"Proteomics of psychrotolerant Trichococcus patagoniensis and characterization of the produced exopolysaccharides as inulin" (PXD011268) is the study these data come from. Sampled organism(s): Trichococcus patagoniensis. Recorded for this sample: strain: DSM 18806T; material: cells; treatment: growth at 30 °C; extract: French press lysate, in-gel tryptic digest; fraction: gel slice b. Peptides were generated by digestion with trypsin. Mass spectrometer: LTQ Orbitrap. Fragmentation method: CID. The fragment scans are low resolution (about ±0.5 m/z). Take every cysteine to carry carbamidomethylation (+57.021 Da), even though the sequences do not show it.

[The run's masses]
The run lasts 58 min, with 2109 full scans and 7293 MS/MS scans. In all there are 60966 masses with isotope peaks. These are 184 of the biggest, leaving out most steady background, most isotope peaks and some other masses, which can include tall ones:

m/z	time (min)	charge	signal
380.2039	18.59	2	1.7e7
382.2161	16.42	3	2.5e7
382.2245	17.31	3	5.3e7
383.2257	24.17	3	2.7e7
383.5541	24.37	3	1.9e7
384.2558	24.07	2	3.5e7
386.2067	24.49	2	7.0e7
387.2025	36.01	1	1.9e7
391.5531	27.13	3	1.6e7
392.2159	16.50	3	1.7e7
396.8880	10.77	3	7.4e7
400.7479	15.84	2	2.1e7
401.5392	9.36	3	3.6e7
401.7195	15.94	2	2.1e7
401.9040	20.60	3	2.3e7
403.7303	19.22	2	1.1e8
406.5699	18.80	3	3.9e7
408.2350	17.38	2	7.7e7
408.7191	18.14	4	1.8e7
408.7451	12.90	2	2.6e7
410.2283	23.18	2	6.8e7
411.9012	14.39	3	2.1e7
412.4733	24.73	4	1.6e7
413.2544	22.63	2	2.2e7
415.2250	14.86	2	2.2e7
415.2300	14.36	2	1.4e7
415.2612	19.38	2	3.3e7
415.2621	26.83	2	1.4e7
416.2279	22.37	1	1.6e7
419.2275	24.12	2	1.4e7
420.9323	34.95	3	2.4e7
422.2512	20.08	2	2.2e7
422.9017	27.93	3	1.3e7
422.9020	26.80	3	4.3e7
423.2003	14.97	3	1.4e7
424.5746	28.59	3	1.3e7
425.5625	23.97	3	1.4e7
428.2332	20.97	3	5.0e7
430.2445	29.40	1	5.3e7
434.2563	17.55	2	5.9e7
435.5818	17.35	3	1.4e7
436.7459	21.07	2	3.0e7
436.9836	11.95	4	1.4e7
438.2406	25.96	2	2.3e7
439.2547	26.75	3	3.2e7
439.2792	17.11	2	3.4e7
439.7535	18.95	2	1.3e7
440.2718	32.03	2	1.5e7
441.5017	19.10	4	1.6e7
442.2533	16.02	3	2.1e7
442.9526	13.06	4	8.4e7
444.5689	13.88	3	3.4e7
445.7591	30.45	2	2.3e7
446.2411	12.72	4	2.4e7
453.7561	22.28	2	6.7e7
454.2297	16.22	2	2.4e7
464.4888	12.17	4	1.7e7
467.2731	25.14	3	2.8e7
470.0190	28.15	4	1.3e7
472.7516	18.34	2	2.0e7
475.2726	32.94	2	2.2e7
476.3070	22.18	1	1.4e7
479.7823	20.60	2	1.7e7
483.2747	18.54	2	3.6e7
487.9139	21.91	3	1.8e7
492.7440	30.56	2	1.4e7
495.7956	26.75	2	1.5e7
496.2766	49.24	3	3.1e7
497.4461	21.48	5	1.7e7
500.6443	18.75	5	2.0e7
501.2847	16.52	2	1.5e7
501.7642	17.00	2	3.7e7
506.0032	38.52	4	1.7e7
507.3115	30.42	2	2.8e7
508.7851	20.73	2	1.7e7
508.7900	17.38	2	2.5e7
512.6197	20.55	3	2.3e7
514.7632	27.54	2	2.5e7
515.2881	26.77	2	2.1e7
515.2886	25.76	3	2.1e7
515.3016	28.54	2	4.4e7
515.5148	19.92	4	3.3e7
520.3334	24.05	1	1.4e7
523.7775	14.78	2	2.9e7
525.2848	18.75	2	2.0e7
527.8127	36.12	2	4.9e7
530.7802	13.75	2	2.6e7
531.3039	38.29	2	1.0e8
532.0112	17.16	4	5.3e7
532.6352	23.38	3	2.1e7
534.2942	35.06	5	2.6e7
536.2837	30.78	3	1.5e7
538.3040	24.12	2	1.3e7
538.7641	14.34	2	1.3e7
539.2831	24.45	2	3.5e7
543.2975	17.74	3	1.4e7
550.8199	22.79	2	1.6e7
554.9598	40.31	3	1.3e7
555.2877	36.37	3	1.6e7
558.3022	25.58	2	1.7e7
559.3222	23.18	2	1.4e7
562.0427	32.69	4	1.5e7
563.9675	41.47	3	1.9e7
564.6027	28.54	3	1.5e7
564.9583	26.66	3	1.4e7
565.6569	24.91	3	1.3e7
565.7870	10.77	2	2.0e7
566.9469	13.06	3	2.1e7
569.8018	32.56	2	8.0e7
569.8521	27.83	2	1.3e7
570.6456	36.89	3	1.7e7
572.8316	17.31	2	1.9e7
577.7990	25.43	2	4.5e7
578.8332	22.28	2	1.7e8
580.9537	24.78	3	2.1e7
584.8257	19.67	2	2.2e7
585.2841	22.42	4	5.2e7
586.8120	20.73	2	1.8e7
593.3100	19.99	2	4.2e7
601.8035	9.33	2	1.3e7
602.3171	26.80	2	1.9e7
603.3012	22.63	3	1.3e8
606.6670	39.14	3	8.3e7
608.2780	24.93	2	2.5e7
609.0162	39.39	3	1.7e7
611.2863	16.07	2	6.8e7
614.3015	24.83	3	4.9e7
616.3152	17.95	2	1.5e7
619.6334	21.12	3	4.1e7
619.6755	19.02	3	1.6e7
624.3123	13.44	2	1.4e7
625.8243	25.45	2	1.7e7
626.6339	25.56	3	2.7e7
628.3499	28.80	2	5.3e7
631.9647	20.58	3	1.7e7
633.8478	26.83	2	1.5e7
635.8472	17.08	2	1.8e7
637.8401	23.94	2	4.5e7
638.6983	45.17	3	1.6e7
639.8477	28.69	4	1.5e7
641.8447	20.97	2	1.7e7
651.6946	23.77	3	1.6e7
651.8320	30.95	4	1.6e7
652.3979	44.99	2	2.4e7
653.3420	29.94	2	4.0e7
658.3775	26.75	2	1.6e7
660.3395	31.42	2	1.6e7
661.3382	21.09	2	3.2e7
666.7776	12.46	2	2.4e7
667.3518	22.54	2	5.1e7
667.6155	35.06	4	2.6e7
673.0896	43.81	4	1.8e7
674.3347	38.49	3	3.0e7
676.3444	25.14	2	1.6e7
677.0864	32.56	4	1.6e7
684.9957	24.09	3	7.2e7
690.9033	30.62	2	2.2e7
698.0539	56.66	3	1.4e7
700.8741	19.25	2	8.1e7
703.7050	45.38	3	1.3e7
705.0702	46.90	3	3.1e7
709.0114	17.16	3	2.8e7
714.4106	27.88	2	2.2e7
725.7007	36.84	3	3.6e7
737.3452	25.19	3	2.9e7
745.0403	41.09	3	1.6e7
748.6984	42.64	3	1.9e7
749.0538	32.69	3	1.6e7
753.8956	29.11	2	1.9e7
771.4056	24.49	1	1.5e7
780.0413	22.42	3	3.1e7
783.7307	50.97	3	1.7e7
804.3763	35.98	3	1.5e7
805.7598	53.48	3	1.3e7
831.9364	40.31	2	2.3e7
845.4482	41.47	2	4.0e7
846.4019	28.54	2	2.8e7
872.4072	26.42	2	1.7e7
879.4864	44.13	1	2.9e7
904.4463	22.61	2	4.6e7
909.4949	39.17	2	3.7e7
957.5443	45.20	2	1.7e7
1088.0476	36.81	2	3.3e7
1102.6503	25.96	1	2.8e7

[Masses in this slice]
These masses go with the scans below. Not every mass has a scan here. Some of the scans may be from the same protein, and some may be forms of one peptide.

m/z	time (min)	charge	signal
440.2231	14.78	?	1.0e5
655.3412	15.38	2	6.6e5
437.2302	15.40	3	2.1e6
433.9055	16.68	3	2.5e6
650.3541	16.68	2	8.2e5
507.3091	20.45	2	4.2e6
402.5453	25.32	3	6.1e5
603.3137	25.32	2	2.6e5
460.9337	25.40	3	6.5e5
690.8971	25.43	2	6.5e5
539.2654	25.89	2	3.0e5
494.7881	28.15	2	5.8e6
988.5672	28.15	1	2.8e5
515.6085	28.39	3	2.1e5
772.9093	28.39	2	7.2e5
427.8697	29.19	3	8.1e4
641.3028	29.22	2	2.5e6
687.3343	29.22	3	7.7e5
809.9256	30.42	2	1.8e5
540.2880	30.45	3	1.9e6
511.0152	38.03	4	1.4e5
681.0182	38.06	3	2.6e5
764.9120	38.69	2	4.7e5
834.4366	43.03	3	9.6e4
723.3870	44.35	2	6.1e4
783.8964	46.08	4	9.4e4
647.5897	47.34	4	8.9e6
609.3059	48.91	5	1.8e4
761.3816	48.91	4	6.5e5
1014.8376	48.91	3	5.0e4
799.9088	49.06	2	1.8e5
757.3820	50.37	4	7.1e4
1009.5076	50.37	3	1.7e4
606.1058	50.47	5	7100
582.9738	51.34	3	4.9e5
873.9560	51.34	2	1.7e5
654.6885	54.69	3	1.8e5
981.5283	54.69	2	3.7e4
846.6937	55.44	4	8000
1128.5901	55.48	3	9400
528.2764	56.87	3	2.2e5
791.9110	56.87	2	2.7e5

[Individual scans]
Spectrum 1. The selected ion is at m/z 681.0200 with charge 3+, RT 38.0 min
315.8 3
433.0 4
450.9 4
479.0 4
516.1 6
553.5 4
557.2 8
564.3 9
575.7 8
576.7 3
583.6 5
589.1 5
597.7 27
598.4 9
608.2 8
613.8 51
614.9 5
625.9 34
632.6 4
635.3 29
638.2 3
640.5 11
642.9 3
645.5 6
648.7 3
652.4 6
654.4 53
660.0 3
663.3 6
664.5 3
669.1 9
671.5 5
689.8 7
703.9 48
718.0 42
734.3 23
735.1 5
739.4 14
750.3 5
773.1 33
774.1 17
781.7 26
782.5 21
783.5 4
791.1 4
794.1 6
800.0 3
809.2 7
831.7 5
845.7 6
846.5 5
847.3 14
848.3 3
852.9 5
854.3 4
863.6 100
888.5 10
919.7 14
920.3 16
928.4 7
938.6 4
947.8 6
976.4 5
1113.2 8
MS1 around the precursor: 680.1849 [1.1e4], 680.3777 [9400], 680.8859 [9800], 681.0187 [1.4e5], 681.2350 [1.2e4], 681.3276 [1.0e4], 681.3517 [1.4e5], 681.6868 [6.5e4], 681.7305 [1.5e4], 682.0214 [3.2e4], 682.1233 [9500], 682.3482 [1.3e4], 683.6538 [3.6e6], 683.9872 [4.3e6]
Sequence: SDLYQAIHHELVASASATK
Est. probability: 0.99
Protein: 6-phospho-beta-glucosidase (C8U37_12111, A0A2T5ICM5)
Ion assignments: 564.3 y6; 635.3 y7; 734.3 y8; 847.3 y9; 976.4 y10; 557.2 y11^2+; 625.9 y12^2+; 718.0 y14^2+; 781.7 y15^2+; 863.6 y16^2+; 920.3 y17^2+; 613.8 y17^3+; 928.4 b8; 597.7 b10^2+; 654.4 b11^2+; 703.9 b12^2+; 739.4 b13^2+; 947.8 b18^2+; 888.5 b17-H2O^2+; 848.3 y9 isotope

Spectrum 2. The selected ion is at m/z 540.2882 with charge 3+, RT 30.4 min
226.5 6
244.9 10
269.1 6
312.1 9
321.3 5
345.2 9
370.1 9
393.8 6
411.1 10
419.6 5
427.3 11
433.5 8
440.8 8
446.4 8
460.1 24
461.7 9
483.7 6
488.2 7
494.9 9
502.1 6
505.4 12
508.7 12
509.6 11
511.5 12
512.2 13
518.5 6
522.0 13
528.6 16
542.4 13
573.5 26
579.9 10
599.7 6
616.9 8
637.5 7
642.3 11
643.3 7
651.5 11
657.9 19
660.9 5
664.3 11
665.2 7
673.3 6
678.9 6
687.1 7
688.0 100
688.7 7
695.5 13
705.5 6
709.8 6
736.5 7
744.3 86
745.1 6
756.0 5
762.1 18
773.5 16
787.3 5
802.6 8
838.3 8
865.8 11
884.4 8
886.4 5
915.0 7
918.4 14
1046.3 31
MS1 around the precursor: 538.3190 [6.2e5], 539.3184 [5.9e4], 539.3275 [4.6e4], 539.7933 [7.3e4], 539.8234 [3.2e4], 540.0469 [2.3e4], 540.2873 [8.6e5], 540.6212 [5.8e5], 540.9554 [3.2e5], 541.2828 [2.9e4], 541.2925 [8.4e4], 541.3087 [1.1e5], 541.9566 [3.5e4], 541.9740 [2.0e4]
Sequence: MLNEEKTSLLDAVR
Est. probability: 0.99
Protein: Fe-S cluster assembly protein SufD (C8U37_1127, A0A2T5IIV9)
Ion assignments: 345.2 y3; 460.1 y4; 573.5 y5; 773.5 y7; 688.0 y12^2+; 744.3 y13^2+; 488.2 b4; 1046.3 b9; 673.3 b12^2+; 664.3 b12-H2O^2+; 244.9 b2 or b4^2+

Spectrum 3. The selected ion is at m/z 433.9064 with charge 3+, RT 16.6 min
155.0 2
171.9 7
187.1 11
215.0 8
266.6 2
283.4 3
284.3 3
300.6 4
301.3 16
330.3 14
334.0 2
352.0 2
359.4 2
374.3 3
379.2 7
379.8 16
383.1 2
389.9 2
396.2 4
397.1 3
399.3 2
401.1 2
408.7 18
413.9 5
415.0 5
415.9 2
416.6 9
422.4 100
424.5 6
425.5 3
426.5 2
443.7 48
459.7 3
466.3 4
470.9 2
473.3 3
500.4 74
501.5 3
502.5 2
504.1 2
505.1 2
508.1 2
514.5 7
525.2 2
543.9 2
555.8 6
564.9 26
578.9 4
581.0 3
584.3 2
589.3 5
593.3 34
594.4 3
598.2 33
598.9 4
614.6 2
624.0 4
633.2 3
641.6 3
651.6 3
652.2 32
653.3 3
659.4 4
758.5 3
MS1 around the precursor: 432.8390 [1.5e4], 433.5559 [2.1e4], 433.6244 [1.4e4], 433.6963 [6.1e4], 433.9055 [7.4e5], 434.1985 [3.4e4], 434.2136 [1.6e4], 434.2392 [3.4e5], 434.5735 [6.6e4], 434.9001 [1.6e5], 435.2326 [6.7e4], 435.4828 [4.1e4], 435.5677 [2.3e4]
Sequence: NGEIQVGEVAKR
Est. probability: 0.99
Protein: Chaperone protein DnaK (dnaK, A0A2T5ILN3)
Ion assignments: 374.3 y3; 473.3 y4; 659.4 y6; 330.3 y6^2+; 758.5 y7; 379.8 y7^2+; 443.7 y8^2+; 500.4 y9^2+; 564.9 y10^2+; 593.3 y11^2+; 171.9 b2; 301.3 b3

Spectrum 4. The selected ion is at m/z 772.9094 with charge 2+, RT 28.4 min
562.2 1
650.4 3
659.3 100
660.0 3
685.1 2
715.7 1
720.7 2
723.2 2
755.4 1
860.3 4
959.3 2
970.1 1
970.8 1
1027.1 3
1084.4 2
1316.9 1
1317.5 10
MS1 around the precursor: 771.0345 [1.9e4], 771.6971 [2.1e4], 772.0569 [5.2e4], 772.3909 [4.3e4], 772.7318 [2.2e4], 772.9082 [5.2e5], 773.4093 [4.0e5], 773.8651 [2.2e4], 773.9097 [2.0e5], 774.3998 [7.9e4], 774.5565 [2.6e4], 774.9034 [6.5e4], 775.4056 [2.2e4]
Sequence: NIPNM[Oxidation]VGQISSGLAK
Est. probability: 0.90
Protein: D-3-phosphoglycerate dehydrogenase (C8U37_105167, A0A2T5IN82)
Ion assignments: 562.2 y6; 860.3 y9; 1317.5 y13; 659.3 y13^2+; 650.4 y13-H2O^2+

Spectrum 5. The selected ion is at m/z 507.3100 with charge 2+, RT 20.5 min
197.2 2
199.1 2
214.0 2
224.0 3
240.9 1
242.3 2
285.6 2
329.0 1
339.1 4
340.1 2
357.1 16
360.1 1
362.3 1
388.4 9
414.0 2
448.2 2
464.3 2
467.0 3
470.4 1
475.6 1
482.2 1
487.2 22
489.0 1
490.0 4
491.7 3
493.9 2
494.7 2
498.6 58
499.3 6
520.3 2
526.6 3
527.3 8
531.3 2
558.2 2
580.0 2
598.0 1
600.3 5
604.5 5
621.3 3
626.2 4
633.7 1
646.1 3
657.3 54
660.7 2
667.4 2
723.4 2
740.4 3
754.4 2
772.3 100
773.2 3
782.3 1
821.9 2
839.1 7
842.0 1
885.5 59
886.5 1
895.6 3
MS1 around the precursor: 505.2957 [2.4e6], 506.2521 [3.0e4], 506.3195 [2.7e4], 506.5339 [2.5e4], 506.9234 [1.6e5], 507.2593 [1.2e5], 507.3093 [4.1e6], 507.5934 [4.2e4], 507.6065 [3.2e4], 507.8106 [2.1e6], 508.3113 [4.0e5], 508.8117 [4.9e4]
Sequence: KIDGIVNVR
Est. probability: 0.99
Protein: D-3-phosphoglycerate dehydrogenase (C8U37_105167, A0A2T5IN82)
Ion assignments: 388.4 y3; 487.2 y4; 600.3 y5; 657.3 y6; 772.3 y7; 885.5 y8; 357.1 b3; 527.3 b5; 740.4 b7; 754.4 y7-H2O; 224.0 b2-H2O; 339.1 b3-H2O; 499.3 a5; 498.6 prec-H2O^2+; 773.2 y7 isotope; 886.5 y8 isotope

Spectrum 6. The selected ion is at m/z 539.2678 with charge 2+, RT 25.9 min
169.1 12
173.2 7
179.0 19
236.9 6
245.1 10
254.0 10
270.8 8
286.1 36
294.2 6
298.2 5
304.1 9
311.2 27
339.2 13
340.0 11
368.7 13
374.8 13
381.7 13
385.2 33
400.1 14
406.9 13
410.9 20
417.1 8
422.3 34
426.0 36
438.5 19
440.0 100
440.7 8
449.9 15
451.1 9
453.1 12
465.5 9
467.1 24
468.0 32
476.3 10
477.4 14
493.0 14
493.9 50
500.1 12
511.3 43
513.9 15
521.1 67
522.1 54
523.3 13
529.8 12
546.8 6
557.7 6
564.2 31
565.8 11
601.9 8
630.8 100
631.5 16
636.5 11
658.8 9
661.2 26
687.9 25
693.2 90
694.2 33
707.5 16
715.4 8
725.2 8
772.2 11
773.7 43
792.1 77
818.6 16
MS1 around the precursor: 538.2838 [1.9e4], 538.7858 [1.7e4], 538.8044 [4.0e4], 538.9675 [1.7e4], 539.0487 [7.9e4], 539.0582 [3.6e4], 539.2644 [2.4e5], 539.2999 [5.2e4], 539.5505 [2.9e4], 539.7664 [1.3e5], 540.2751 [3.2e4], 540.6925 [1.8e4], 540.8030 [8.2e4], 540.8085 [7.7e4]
Sequence: DGLVEM[Oxidation]IER
Est. probability: 0.99
Protein: Fe-S cluster assembly protein SufD (C8U37_1127, A0A2T5IIV9)
Ion assignments: 304.1 y2; 417.1 y3; 564.2 y4; 693.2 y5; 792.1 y6; 453.1 y7^2+; 173.2 b2; 286.1 b3; 385.2 b4; 661.2 b6; 694.2 y5 isotope

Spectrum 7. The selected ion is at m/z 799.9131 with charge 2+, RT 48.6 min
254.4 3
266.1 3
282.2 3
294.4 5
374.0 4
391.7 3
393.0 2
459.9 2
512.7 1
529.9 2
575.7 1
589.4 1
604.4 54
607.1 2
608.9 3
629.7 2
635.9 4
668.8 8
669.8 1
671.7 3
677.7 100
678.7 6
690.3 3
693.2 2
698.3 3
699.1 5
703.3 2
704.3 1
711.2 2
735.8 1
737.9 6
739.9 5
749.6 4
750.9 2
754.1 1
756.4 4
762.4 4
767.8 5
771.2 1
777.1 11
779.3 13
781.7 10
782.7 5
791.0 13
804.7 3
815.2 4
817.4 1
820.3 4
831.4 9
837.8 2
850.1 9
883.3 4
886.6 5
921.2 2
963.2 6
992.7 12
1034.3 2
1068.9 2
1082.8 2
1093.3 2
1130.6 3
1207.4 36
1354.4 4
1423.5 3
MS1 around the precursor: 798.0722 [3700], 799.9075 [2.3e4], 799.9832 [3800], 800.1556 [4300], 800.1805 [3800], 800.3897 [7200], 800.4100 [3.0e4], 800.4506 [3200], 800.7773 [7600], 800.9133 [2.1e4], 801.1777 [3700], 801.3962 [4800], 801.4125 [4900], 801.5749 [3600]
Sequence: IMFPM[Oxidation]IATLNEFR
Est. probability: 0.99
Protein: Phosphoenolpyruvate-protein phosphotransferase (C8U37_10192, A0A2T5IR09)
Ion assignments: 779.3 y6; 850.1 y7; 963.2 y8; 1207.4 y10; 604.4 y10^2+; 1354.4 y11; 677.7 y11^2+; 820.3 b7; 921.2 b8; 1034.3 b9; 374.0 b3-H2O; 791.0 prec-H2O^2+

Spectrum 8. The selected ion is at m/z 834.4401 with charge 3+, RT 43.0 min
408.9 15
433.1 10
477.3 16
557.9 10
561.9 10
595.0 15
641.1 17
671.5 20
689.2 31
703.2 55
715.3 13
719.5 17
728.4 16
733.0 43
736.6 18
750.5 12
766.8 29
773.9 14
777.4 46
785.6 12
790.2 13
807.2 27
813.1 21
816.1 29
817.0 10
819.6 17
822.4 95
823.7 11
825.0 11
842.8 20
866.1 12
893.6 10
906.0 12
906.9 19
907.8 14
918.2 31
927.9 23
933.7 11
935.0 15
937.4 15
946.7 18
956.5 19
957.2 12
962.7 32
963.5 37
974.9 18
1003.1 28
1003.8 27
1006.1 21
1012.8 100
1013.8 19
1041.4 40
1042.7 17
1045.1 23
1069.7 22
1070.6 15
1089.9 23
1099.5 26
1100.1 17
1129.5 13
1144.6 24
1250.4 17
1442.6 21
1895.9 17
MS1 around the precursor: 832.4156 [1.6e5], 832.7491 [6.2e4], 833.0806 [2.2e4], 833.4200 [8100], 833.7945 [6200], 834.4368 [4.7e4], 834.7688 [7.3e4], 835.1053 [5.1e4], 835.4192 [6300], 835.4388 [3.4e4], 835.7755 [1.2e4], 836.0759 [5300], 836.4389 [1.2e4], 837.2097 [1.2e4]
Sequence: QAM[Oxidation]KDAGLTAPEIDEIILVGGSTR
Est. probability: 0.99
Protein: Chaperone protein DnaK (dnaK, A0A2T5ILN3)
Ion assignments: 477.3 y5; 689.2 y7; 956.5 y19^2+; 906.9 b17^2+; 963.5 b18^2+; 1012.8 b19^2+; 1041.4 b20^2+; 671.5 y7-H2O

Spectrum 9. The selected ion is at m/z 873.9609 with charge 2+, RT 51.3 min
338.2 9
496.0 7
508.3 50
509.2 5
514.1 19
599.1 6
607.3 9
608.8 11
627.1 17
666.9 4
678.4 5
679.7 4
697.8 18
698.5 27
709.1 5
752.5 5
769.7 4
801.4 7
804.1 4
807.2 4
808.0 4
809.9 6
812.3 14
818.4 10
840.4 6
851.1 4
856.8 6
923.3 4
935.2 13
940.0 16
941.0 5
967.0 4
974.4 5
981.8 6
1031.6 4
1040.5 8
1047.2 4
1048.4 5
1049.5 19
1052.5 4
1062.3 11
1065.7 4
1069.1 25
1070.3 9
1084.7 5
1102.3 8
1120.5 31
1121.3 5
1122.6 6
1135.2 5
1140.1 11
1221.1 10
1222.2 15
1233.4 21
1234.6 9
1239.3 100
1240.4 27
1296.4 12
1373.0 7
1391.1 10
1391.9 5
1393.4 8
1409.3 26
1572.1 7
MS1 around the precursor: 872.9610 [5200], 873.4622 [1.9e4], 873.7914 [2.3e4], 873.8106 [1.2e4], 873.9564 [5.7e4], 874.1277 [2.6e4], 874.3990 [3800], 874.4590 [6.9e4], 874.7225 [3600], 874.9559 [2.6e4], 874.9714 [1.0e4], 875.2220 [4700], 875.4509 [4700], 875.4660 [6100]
Sequence: DLEGVIANGAEAVGLYR
Est. probability: 0.99
Protein: Phosphoenolpyruvate-protein phosphotransferase (C8U37_10192, A0A2T5IR09)
Ion assignments: 338.2 y2; 508.3 y4; 607.3 y5; 678.4 y6; 807.2 y7; 935.2 y9; 1049.5 y10; 1120.5 y11; 1233.4 y12; 666.9 y13^2+; 514.1 b5; 627.1 b6; 812.3 b8; 940.0 b10; 1069.1 b11; 1239.3 b13; 1296.4 b14; 1409.3 b15; 1102.3 y11-H2O; 496.0 b5-H2O; 851.1 b9-H2O; 923.3 b10-NH3; 599.1 a6; 509.2 y4 isotope; 941.0 b10 isotope; 1070.3 b11 isotope; 1121.3 y11 isotope; 1234.6 y12 isotope; 1240.4 b13 isotope

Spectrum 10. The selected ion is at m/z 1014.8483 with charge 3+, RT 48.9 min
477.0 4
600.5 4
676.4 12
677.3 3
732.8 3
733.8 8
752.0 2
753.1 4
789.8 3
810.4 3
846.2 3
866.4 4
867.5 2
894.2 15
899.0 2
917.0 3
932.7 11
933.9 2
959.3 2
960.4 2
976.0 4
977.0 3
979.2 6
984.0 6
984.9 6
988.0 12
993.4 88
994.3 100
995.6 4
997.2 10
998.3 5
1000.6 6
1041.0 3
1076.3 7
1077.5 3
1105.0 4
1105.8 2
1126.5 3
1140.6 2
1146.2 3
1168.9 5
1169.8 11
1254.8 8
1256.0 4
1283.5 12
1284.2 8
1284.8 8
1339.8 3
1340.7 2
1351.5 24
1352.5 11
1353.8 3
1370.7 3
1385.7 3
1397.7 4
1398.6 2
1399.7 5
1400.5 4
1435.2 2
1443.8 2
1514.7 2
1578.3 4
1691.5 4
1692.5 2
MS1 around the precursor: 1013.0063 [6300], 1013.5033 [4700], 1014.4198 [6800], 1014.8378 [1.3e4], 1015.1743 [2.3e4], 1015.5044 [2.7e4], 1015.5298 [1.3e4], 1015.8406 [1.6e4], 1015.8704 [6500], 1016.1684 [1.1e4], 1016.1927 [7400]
Sequence: TM[Oxidation]DIGGDKELPYLELPKEMNPFLGYR
Est. probability: 0.99
Protein: Phosphoenolpyruvate-protein phosphotransferase (C8U37_10192, A0A2T5IR09)
Ion assignments: 866.4 y7; 997.2 y8; 1126.5 y9; 1351.5 y11; 676.4 y11^2+; 732.8 y12^2+; 984.0 y16^2+; 1105.0 y18^2+; 1168.9 y19^2+; 1283.5 y22^2+; 1397.7 y24^2+; 477.0 b4; 1076.3 b10; 789.8 b14^2+; 1146.2 b20^2+; 867.5 y7 isotope; 998.3 y8 isotope; 1077.5 b10 isotope; 1352.5 y11 isotope

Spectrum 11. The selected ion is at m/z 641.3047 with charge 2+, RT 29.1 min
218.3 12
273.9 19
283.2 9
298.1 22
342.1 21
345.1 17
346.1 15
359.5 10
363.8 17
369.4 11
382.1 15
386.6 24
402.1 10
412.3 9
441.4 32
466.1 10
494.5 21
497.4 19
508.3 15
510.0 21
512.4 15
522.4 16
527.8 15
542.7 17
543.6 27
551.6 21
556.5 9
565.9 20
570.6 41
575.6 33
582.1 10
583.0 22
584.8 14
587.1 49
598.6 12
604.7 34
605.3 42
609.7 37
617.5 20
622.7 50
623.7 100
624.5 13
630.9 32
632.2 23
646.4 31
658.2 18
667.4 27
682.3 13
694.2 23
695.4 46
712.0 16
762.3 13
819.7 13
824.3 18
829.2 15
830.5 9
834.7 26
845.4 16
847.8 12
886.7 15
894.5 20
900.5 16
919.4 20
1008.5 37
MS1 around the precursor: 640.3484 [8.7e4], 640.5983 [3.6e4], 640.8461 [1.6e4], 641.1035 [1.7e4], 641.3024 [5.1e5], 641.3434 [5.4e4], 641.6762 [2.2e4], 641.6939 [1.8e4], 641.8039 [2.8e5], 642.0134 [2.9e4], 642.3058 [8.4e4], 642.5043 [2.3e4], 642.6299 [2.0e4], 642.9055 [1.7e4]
Sequence: ICLAEPEM[Oxidation]FR
Est. probability: 0.90
Protein: Phosphoenolpyruvate-protein phosphotransferase (C8U37_10192, A0A2T5IR09)
Ion assignments: 695.4 y5; 824.3 y6; 1008.5 y8; 584.8 y9^2+; 273.9 b2; 587.1 b5; 632.2 prec-H2O^2+

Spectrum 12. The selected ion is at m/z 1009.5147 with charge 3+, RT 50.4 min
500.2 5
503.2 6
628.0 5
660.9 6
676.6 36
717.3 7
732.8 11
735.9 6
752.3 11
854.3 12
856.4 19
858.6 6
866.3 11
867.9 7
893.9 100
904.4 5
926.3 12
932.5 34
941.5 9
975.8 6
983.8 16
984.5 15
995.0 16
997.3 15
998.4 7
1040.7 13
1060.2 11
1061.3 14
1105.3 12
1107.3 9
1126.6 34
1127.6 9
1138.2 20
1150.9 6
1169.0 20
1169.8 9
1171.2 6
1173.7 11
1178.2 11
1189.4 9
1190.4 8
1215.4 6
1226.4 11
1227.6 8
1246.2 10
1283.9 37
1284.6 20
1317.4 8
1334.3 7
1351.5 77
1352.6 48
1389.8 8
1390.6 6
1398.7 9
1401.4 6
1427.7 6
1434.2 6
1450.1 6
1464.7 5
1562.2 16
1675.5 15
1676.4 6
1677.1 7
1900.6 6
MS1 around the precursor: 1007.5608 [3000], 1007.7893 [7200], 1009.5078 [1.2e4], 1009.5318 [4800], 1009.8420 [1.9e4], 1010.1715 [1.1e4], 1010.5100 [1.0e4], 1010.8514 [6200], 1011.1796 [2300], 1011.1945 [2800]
Relative to scan 10, this peptide measures about 16.00 Da lighter. Recurring here: that scan's y9, y11, y11^2+, y12^2+, y16^2+, y18^2+, y19^2+ and y22^2+. Shifted by that mass, divided by the ion's charge: scan 10's b10 to 1060.2, b20^2+ to 1138.2.
Sequence: TMDIGGDKELPYLELPKEMNPFLGYR
Est. probability: 0.99
Protein: Phosphoenolpyruvate-protein phosphotransferase (C8U37_10192, A0A2T5IR09)
Ion assignments: 752.3 y6; 866.3 y7; 997.3 y8; 1126.6 y9; 628.0 y10^2+; 1351.5 y11; 676.6 y11^2+; 1464.7 y12; 732.8 y12^2+; 854.3 y14^2+; 983.8 y16^2+; 1040.7 y17^2+; 1105.3 y18^2+; 1169.0 y19^2+; 1226.4 y20^2+; 1283.9 y22^2+; 856.4 y22^3+; 893.9 y23^3+; 932.5 y24^3+; 1060.2 b10; 660.9 b12^2+; 717.3 b13^2+; 1675.5 b15; 1900.6 b17; 1138.2 b20^2+; 1246.2 y21-H2O^2+; 500.2 b5-H2O; 926.3 y15-H2O^2+ or y24-H2O^3+; 998.4 y8 isotope; 1127.6 y9 isotope; 1352.6 y11 isotope; 1676.4 b15 isotope

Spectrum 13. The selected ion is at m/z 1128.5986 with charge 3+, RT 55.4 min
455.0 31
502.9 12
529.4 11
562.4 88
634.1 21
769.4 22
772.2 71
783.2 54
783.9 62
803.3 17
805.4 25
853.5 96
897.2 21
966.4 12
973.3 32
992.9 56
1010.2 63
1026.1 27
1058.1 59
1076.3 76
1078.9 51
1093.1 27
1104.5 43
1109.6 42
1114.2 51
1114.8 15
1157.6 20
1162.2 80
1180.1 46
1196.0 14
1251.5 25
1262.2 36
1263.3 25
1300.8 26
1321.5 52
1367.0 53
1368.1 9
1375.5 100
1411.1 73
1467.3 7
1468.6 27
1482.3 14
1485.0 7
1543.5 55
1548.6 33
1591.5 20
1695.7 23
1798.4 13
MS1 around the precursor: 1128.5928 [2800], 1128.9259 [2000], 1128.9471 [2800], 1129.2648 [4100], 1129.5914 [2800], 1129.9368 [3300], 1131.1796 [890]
Sequence: TYNAIAPEGLNLLNADQFVLNSGANPDGIILR
Est. probability: 0.90
Protein: D-3-phosphoglycerate dehydrogenase (C8U37_105167, A0A2T5IN82)
Ion assignments: 897.2 y8; 1375.5 y26^2+; 1411.1 y27^2+; 1467.3 y28^2+; 634.1 b6; 1485.0 b14; 973.3 b18^2+; 1180.1 b22^2+; 1548.6 b30^2+

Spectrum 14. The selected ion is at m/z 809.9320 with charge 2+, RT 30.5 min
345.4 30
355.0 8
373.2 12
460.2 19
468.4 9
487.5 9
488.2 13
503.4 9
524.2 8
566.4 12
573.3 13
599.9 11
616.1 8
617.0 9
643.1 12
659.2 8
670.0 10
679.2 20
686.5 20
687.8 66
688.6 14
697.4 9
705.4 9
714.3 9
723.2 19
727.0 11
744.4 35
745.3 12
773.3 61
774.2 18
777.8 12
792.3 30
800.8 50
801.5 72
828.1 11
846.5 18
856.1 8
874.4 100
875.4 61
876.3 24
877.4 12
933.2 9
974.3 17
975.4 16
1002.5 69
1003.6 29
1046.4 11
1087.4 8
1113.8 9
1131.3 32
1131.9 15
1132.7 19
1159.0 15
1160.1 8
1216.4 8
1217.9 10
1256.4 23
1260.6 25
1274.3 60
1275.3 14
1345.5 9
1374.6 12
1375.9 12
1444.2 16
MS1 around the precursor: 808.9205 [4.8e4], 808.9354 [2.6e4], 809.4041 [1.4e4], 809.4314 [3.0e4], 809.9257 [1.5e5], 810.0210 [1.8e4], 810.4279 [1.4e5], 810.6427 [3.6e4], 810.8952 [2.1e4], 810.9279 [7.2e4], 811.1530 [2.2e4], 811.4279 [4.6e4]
The same neutral mass as scan 2, at another charge and at about the same time. The peaks in common include that scan's b4, b9, y3, y4, y5, y7, y12^2+ and y13^2+.
Sequence: MLNEEKTSLLDAVR
Est. probability: 0.99
Protein: Fe-S cluster assembly protein SufD (C8U37_1127, A0A2T5IIV9)
Ion assignments: 345.4 y3; 460.2 y4; 573.3 y5; 686.5 y6; 773.3 y7; 874.4 y8; 1002.5 y9; 1131.3 y10; 566.4 y10^2+; 1260.6 y11; 1374.6 y12; 687.8 y12^2+; 744.4 y13^2+; 488.2 b4; 617.0 b5; 846.5 b7; 933.2 b8; 1046.4 b9; 524.2 b9^2+; 1345.5 b12; 800.8 prec-H2O^2+; 774.2 y7 isotope; 875.4 y8 isotope; 1003.6 y9 isotope

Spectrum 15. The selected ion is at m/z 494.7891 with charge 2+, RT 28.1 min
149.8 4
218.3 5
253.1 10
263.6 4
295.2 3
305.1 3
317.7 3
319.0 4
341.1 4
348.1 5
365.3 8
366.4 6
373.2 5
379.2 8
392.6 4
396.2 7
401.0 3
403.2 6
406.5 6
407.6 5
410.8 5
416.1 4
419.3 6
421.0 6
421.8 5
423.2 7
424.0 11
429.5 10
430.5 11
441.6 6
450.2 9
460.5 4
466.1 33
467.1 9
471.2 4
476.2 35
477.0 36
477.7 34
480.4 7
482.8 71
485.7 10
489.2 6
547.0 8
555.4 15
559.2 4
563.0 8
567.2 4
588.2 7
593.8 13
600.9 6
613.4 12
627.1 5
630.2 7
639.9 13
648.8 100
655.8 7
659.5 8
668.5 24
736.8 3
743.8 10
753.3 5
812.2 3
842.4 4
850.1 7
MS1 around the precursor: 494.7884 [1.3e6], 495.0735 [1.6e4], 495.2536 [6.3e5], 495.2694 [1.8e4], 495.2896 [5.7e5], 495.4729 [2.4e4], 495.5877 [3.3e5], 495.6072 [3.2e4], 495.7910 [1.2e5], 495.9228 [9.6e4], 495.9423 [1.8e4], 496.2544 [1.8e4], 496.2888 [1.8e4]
Sequence: ASSIAEVLAK
Est. probability: 0.90
Protein: D-3-phosphoglycerate dehydrogenase (C8U37_105167, A0A2T5IN82)
Ion assignments: 743.8 y7; 430.5 y4 or b5

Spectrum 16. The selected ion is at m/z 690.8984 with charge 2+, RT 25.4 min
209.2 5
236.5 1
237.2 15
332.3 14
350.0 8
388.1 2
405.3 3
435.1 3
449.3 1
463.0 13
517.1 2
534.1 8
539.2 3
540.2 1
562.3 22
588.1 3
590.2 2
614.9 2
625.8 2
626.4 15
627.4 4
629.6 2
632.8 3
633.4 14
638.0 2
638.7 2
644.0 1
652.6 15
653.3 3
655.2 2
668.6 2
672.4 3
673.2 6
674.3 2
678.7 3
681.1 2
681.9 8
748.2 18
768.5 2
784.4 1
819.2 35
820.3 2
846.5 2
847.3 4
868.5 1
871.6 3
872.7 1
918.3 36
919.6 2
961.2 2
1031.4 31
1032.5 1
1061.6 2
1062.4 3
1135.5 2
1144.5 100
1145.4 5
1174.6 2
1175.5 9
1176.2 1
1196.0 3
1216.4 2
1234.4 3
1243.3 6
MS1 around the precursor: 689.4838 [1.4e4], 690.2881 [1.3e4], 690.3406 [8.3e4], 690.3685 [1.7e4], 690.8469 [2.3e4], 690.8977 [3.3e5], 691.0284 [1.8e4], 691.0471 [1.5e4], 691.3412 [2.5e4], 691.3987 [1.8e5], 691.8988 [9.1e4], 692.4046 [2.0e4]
Sequence: HVLLVADVNSSVK
Est. probability: 0.99
Protein: Fe-S cluster assembly protein SufD (C8U37_1127, A0A2T5IIV9)
Ion assignments: 534.1 y5; 819.2 y8; 918.3 y9; 1031.4 y10; 1144.5 y11; 237.2 b2; 350.0 b3; 463.0 b4; 562.3 b5; 847.3 b8; 961.2 b9; 1135.5 b11; 1234.4 b12; 332.3 b3-H2O; 209.2 a2; 435.1 a4; 633.4 b6 or y6; 748.2 y7 or b7; 681.9 prec-H2O^2+; 820.3 y8 isotope; 1032.5 y10 isotope; 1145.4 y11 isotope

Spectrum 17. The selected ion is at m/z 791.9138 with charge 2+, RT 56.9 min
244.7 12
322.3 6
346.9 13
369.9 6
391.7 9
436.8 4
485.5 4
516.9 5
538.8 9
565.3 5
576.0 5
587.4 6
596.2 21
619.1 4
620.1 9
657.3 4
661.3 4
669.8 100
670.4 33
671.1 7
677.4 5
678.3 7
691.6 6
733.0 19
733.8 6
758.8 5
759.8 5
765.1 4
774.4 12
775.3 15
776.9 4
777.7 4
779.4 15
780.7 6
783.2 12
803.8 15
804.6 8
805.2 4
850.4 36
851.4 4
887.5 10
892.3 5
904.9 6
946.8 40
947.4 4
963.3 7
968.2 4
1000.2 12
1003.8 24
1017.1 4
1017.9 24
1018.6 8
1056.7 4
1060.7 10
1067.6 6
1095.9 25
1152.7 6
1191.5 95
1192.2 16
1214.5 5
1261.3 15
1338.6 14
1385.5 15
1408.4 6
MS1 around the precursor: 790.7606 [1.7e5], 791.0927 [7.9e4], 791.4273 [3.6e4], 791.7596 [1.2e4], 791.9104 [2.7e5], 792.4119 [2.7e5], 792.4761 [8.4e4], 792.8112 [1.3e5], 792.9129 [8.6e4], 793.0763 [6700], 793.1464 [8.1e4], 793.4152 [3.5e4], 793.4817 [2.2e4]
Against scan 7, this peptide measures about 16.00 Da lighter. Shared peaks include that scan's y6, y7 and y8. Moved by the same mass, divided by the ion's charge: that scan's b9 to 1018.6, y10 to 1191.5, y10^2+ to 596.2, y11 to 1338.6, y11^2+ to 669.8.
Sequence: IMFPMIATLNEFR
Est. probability: 0.99
Protein: Phosphoenolpyruvate-protein phosphotransferase (C8U37_10192, A0A2T5IR09)
Ion assignments: 565.3 y4; 678.3 y5; 779.4 y6; 850.4 y7; 963.3 y8; 1191.5 y10; 596.2 y10^2+; 1338.6 y11; 669.8 y11^2+; 244.7 b2; 391.7 b3; 620.1 b5; 733.0 b6; 1018.6 b9; 1261.3 b11; 1408.4 b12; 538.8 y9-H2O^2+; 1000.2 b9-H2O; 733.8 b6 isotope; 851.4 y7 isotope

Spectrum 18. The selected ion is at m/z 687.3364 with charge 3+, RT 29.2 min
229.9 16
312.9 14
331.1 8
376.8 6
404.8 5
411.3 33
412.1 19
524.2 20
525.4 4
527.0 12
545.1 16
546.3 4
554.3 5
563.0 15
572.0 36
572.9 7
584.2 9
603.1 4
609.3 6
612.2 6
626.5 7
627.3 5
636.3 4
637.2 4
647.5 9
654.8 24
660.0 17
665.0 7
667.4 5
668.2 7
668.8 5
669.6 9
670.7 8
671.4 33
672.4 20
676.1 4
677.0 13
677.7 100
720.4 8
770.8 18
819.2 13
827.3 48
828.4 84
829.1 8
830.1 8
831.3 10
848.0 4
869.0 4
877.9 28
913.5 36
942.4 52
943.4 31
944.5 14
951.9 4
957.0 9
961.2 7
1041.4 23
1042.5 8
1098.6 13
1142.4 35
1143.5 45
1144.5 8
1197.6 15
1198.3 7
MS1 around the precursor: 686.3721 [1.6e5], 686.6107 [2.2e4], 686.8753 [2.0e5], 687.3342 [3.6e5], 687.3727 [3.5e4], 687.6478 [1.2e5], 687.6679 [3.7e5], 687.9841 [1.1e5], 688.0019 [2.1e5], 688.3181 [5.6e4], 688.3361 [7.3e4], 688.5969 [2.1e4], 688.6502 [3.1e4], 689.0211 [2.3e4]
Sequence: FSAVDTMGENTSVYINRR
Est. probability: 0.99
Protein: Fe-S cluster assembly protein SufD (C8U37_1127, A0A2T5IIV9)
Ion assignments: 331.1 y2; 626.5 y10^2+; 654.8 y11^2+; 720.4 y12^2+; 770.8 y13^2+; 828.4 y14^2+; 877.9 y15^2+; 913.5 y16^2+; 957.0 y17^2+; 527.0 b10^2+; 869.0 y15-H2O^2+

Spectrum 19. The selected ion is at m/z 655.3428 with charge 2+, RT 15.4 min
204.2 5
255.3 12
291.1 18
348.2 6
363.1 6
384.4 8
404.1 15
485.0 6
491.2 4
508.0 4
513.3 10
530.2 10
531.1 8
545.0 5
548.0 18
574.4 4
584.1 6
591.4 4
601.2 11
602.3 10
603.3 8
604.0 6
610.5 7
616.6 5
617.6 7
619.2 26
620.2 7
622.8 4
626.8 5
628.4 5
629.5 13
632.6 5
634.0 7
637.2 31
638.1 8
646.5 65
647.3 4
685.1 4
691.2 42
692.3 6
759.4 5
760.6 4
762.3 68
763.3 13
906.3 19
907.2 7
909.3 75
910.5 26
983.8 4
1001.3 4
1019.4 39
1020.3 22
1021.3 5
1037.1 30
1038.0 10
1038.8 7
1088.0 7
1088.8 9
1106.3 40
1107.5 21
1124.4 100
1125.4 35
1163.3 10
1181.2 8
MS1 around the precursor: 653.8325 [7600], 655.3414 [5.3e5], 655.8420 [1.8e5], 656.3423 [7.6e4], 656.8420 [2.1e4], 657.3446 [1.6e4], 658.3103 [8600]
Sequence: GKSQFAGTEISGK
Est. probability: 0.99
Protein: D-3-phosphoglycerate dehydrogenase (C8U37_105167, A0A2T5IN82)
Ion assignments: 291.1 y3; 404.1 y4; 691.2 y7; 762.3 y8; 909.3 y9; 1124.4 y11; 626.8 y12^2+; 548.0 b5; 619.2 b6; 906.3 b9; 1019.4 b10; 1106.3 b11; 1163.3 b12; 530.2 b5-H2O; 601.2 b6-H2O; 759.4 b8-H2O; 1001.3 b10-H2O; 646.5 prec-H2O^2+; 620.2 b6 isotope; 692.3 y7 isotope; 763.3 y8 isotope; 907.2 b9 isotope; 910.5 y9 isotope; 1020.3 b10 isotope; 1107.5 b11 isotope; 1125.4 y11 isotope

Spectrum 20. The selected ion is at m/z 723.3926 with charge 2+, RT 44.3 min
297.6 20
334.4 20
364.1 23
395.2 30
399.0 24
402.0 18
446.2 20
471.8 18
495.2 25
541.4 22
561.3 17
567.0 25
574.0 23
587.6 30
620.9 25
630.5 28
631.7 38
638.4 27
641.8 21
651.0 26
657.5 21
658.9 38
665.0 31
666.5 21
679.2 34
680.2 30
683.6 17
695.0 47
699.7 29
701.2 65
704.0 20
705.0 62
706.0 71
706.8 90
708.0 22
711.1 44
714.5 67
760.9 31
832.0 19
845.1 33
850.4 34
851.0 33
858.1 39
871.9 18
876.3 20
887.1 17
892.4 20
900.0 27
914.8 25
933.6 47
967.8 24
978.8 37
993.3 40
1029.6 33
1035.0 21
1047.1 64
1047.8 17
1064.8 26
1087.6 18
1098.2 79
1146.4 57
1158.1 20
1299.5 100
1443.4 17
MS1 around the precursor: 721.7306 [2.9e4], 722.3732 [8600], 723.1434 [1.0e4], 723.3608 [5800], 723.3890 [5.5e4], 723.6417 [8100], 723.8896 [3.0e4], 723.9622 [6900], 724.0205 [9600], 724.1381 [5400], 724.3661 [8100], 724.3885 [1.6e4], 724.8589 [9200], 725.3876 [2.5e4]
Sequence: GELVNTADMLAALK
Est. probability: 0.98
Protein: D-3-phosphoglycerate dehydrogenase (C8U37_105167, A0A2T5IN82)
Ion assignments: 402.0 y4; 933.6 y9; 1146.4 y11; 574.0 y11^2+; 630.5 y12^2+; 695.0 y13^2+; 399.0 b4; 1299.5 b13; 495.2 b5-H2O; 714.5 prec-H2O^2+

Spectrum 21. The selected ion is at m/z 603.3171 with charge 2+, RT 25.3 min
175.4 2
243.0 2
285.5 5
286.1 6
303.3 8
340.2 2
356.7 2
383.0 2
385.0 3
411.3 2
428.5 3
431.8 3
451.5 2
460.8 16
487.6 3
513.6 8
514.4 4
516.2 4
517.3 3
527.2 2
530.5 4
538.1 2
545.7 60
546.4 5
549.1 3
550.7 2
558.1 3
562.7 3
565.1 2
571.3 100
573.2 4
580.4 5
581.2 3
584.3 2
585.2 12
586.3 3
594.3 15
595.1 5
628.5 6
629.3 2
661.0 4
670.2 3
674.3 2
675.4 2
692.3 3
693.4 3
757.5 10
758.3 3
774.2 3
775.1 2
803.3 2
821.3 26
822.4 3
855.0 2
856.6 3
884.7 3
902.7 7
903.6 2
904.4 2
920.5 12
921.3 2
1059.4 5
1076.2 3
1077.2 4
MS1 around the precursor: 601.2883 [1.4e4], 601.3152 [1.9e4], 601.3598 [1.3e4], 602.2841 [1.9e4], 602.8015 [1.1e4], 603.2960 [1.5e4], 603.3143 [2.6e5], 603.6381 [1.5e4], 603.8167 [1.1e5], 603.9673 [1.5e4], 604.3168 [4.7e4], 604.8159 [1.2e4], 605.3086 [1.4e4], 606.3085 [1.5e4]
Against scan 6, the neutral mass is about 128.10 Da heavier. Shifted by that mass: scan 6's y4 to 692.3 (y5 here), y5 to 821.3 (y6 here), y6 to 920.5 (y7 here).
Sequence: DGLVEM[Oxidation]IERK
Est. probability: 0.99
Protein: Fe-S cluster assembly protein SufD (C8U37_1127, A0A2T5IIV9)
Ion assignments: 303.3 y2; 692.3 y5; 821.3 y6; 411.3 y6^2+; 920.5 y7; 460.8 y7^2+; 545.7 y9^2+; 514.4 b5; 1059.4 b9; 674.3 y5-H2O; 803.3 y6-H2O; 594.3 prec-H2O^2+; 822.4 y6 isotope

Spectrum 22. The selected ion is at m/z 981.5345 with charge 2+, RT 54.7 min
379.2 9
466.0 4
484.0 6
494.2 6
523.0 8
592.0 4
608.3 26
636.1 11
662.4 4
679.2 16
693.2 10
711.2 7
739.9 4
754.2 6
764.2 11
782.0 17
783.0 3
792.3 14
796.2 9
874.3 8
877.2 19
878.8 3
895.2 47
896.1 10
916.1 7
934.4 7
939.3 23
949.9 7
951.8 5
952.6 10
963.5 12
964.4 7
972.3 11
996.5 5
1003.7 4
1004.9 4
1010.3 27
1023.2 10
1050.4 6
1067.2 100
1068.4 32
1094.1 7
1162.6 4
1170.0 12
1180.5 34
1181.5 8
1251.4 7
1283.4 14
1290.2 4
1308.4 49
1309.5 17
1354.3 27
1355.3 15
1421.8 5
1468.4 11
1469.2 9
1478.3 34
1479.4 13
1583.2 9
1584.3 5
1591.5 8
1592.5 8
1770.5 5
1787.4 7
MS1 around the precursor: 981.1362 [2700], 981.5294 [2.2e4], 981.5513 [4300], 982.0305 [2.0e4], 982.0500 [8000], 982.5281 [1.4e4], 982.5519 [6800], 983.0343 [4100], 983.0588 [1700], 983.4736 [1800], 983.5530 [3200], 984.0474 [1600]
Sequence: TLGVIGLGAIGAM[Oxidation]LANDGFR
Est. probability: 0.99
Protein: D-3-phosphoglycerate dehydrogenase (C8U37_105167, A0A2T5IN82)
Ion assignments: 379.2 y3; 494.2 y4; 608.3 y5; 679.2 y6; 792.3 y7; 939.3 y8; 1010.3 y9; 1067.2 y10; 1180.5 y11; 1251.4 y12; 1308.4 y13; 1478.3 y15; 739.9 y15^2+; 1591.5 y16; 796.2 y16^2+; 874.3 y18^2+; 484.0 b5; 782.0 b9; 895.2 b10; 952.6 b11; 1023.2 b12; 1283.4 b14; 1354.3 b15; 1468.4 b16; 1050.4 y10-NH3; 466.0 b5-H2O; 523.0 b6-H2O; 636.1 b7-H2O; 693.2 b8-H2O; 764.2 b9-H2O; 877.2 b10-H2O; 934.4 b11-H2O; 754.2 a9; 972.3 prec-H2O^2+; 783.0 b9 isotope; 896.1 b10 isotope; 1068.4 y10 isotope; 1181.5 y11 isotope; 1309.5 y13 isotope; 1355.3 b15 isotope; 1469.2 b16 isotope; 1479.4 y15 isotope; 1592.5 y16 isotope

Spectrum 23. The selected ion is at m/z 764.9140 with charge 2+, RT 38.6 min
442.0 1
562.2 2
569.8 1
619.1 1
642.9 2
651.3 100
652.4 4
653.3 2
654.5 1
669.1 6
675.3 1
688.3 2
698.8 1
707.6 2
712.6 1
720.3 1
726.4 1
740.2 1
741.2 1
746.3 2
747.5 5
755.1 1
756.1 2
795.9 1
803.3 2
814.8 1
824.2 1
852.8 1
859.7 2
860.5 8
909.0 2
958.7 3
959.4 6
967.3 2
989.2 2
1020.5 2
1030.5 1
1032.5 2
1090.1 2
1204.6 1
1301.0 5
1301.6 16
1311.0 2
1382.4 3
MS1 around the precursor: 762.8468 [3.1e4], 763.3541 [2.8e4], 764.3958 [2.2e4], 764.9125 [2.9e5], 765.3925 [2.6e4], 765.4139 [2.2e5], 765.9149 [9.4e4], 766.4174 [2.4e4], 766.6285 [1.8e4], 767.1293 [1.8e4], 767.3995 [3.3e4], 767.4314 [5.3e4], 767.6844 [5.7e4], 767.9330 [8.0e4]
Compared with scan 4, this peptide measures about 15.99 Da lighter. Recurring here: scan 4's y9. Moved by the same mass, divided by the ion's charge: that scan's y13 to 1301.6, y13^2+ to 651.3.
Sequence: NIPNMVGQISSGLAK
Est. probability: 0.99
Protein: D-3-phosphoglycerate dehydrogenase (C8U37_105167, A0A2T5IN82)
Ion assignments: 803.3 y8; 860.5 y9; 959.4 y10; 1301.6 y13; 651.3 y13^2+; 669.1 b6; 1382.4 b14

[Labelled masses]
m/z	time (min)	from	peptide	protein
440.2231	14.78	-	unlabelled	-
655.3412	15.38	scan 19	GKSQFAGTEISGK	D-3-phosphoglycerate dehydrogenase (A0A2T5IN82)
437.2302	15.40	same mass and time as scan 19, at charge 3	GKSQFAGTEISGK	D-3-phosphoglycerate dehydrogenase (A0A2T5IN82)
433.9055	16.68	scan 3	NGEIQVGEVAKR	dnaK
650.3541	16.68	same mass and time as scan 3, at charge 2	NGEIQVGEVAKR	dnaK
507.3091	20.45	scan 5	KIDGIVNVR	D-3-phosphoglycerate dehydrogenase (A0A2T5IN82)
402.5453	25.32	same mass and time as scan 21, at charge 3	DGLVEM[Oxidation]IERK	Fe-S cluster assembly protein SufD (A0A2T5IIV9)
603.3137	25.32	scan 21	DGLVEM[Oxidation]IERK	Fe-S cluster assembly protein SufD (A0A2T5IIV9)
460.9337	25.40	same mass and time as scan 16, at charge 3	HVLLVADVNSSVK	Fe-S cluster assembly protein SufD (A0A2T5IIV9)
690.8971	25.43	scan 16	HVLLVADVNSSVK	Fe-S cluster assembly protein SufD (A0A2T5IIV9)
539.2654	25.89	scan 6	DGLVEM[Oxidation]IER	Fe-S cluster assembly protein SufD (A0A2T5IIV9)
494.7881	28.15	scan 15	ASSIAEVLAK	D-3-phosphoglycerate dehydrogenase (A0A2T5IN82)
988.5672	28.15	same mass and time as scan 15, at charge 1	ASSIAEVLAK	D-3-phosphoglycerate dehydrogenase (A0A2T5IN82)
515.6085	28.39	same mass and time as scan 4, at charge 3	NIPNM[Oxidation]VGQISSGLAK	D-3-phosphoglycerate dehydrogenase (A0A2T5IN82)
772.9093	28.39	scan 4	NIPNM[Oxidation]VGQISSGLAK	D-3-phosphoglycerate dehydrogenase (A0A2T5IN82)
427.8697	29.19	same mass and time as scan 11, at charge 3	ICLAEPEM[Oxidation]FR	Phosphoenolpyruvate-protein phosphotransferase (A0A2T5IR09)
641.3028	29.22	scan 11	ICLAEPEM[Oxidation]FR	Phosphoenolpyruvate-protein phosphotransferase (A0A2T5IR09)
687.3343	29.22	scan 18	FSAVDTMGENTSVYINRR	Fe-S cluster assembly protein SufD (A0A2T5IIV9)
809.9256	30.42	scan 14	MLNEEKTSLLDAVR	Fe-S cluster assembly protein SufD (A0A2T5IIV9)
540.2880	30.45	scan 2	MLNEEKTSLLDAVR	Fe-S cluster assembly protein SufD (A0A2T5IIV9)
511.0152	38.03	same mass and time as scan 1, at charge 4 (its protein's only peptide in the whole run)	SDLYQAIHHELVASASATK	6-phospho-beta-glucosidase (A0A2T5ICM5) (rests on one peptide)
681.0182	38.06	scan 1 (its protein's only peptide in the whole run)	SDLYQAIHHELVASASATK	6-phospho-beta-glucosidase (A0A2T5ICM5) (rests on one peptide)
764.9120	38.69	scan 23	NIPNMVGQISSGLAK	D-3-phosphoglycerate dehydrogenase (A0A2T5IN82)
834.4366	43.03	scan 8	QAM[Oxidation]KDAGLTAPEIDEIILVGGSTR	dnaK
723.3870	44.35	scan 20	GELVNTADMLAALK	D-3-phosphoglycerate dehydrogenase (A0A2T5IN82)
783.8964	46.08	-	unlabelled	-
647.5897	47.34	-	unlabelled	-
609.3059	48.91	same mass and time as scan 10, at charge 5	TM[Oxidation]DIGGDKELPYLELPKEMNPFLGYR	Phosphoenolpyruvate-protein phosphotransferase (A0A2T5IR09)
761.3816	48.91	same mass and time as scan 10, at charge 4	TM[Oxidation]DIGGDKELPYLELPKEMNPFLGYR	Phosphoenolpyruvate-protein phosphotransferase (A0A2T5IR09)
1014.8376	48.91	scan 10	TM[Oxidation]DIGGDKELPYLELPKEMNPFLGYR	Phosphoenolpyruvate-protein phosphotransferase (A0A2T5IR09)
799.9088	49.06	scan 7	IMFPM[Oxidation]IATLNEFR	Phosphoenolpyruvate-protein phosphotransferase (A0A2T5IR09)
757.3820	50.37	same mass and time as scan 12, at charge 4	TMDIGGDKELPYLELPKEMNPFLGYR	Phosphoenolpyruvate-protein phosphotransferase (A0A2T5IR09)
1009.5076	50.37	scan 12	TMDIGGDKELPYLELPKEMNPFLGYR	Phosphoenolpyruvate-protein phosphotransferase (A0A2T5IR09)
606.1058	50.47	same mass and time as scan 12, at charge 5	TMDIGGDKELPYLELPKEMNPFLGYR	Phosphoenolpyruvate-protein phosphotransferase (A0A2T5IR09)
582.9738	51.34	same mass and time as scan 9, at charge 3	DLEGVIANGAEAVGLYR	Phosphoenolpyruvate-protein phosphotransferase (A0A2T5IR09)
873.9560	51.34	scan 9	DLEGVIANGAEAVGLYR	Phosphoenolpyruvate-protein phosphotransferase (A0A2T5IR09)
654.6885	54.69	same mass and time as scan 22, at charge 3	TLGVIGLGAIGAM[Oxidation]LANDGFR	D-3-phosphoglycerate dehydrogenase (A0A2T5IN82)
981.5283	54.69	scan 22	TLGVIGLGAIGAM[Oxidation]LANDGFR	D-3-phosphoglycerate dehydrogenase (A0A2T5IN82)
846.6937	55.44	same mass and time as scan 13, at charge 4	TYNAIAPEGLNLLNADQFVLNSGANPDGIILR	D-3-phosphoglycerate dehydrogenase (A0A2T5IN82)
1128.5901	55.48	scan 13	TYNAIAPEGLNLLNADQFVLNSGANPDGIILR	D-3-phosphoglycerate dehydrogenase (A0A2T5IN82)
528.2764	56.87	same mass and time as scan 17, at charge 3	IMFPMIATLNEFR	Phosphoenolpyruvate-protein phosphotransferase (A0A2T5IR09)
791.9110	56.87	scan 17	IMFPMIATLNEFR	Phosphoenolpyruvate-protein phosphotransferase (A0A2T5IR09)

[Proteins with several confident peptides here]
- Scans 2, 6, 14, 16, 18 and 21: 5 peptides of Fe-S cluster assembly protein SufD (C8U37_1127, A0A2T5IIV9). These scans cover residues 1-14, 181-193, 224-241 and 417-426 of its 430 residues.
- Scans 3 and 8: 2 peptides of Chaperone protein DnaK (dnaK, A0A2T5ILN3). These scans cover residues 44-55 and 293-316 of its 606 residues.
- Scans 4, 5, 13, 15, 19, 20, 22 and 23: 7 peptides of D-3-phosphoglycerate dehydrogenase (C8U37_105167, A0A2T5IN82). These scans cover residues 6-37, 123-155, 182-191, 229-242, 323-337 and 377-385 of its 389 residues.
- Scans 7, 9, 10, 11, 12 and 17: 4 peptides of Phosphoenolpyruvate-protein phosphotransferase (C8U37_10192, A0A2T5IR09). These scans cover residues 282-298, 335-360, 364-373 and 390-402 of its 577 residues.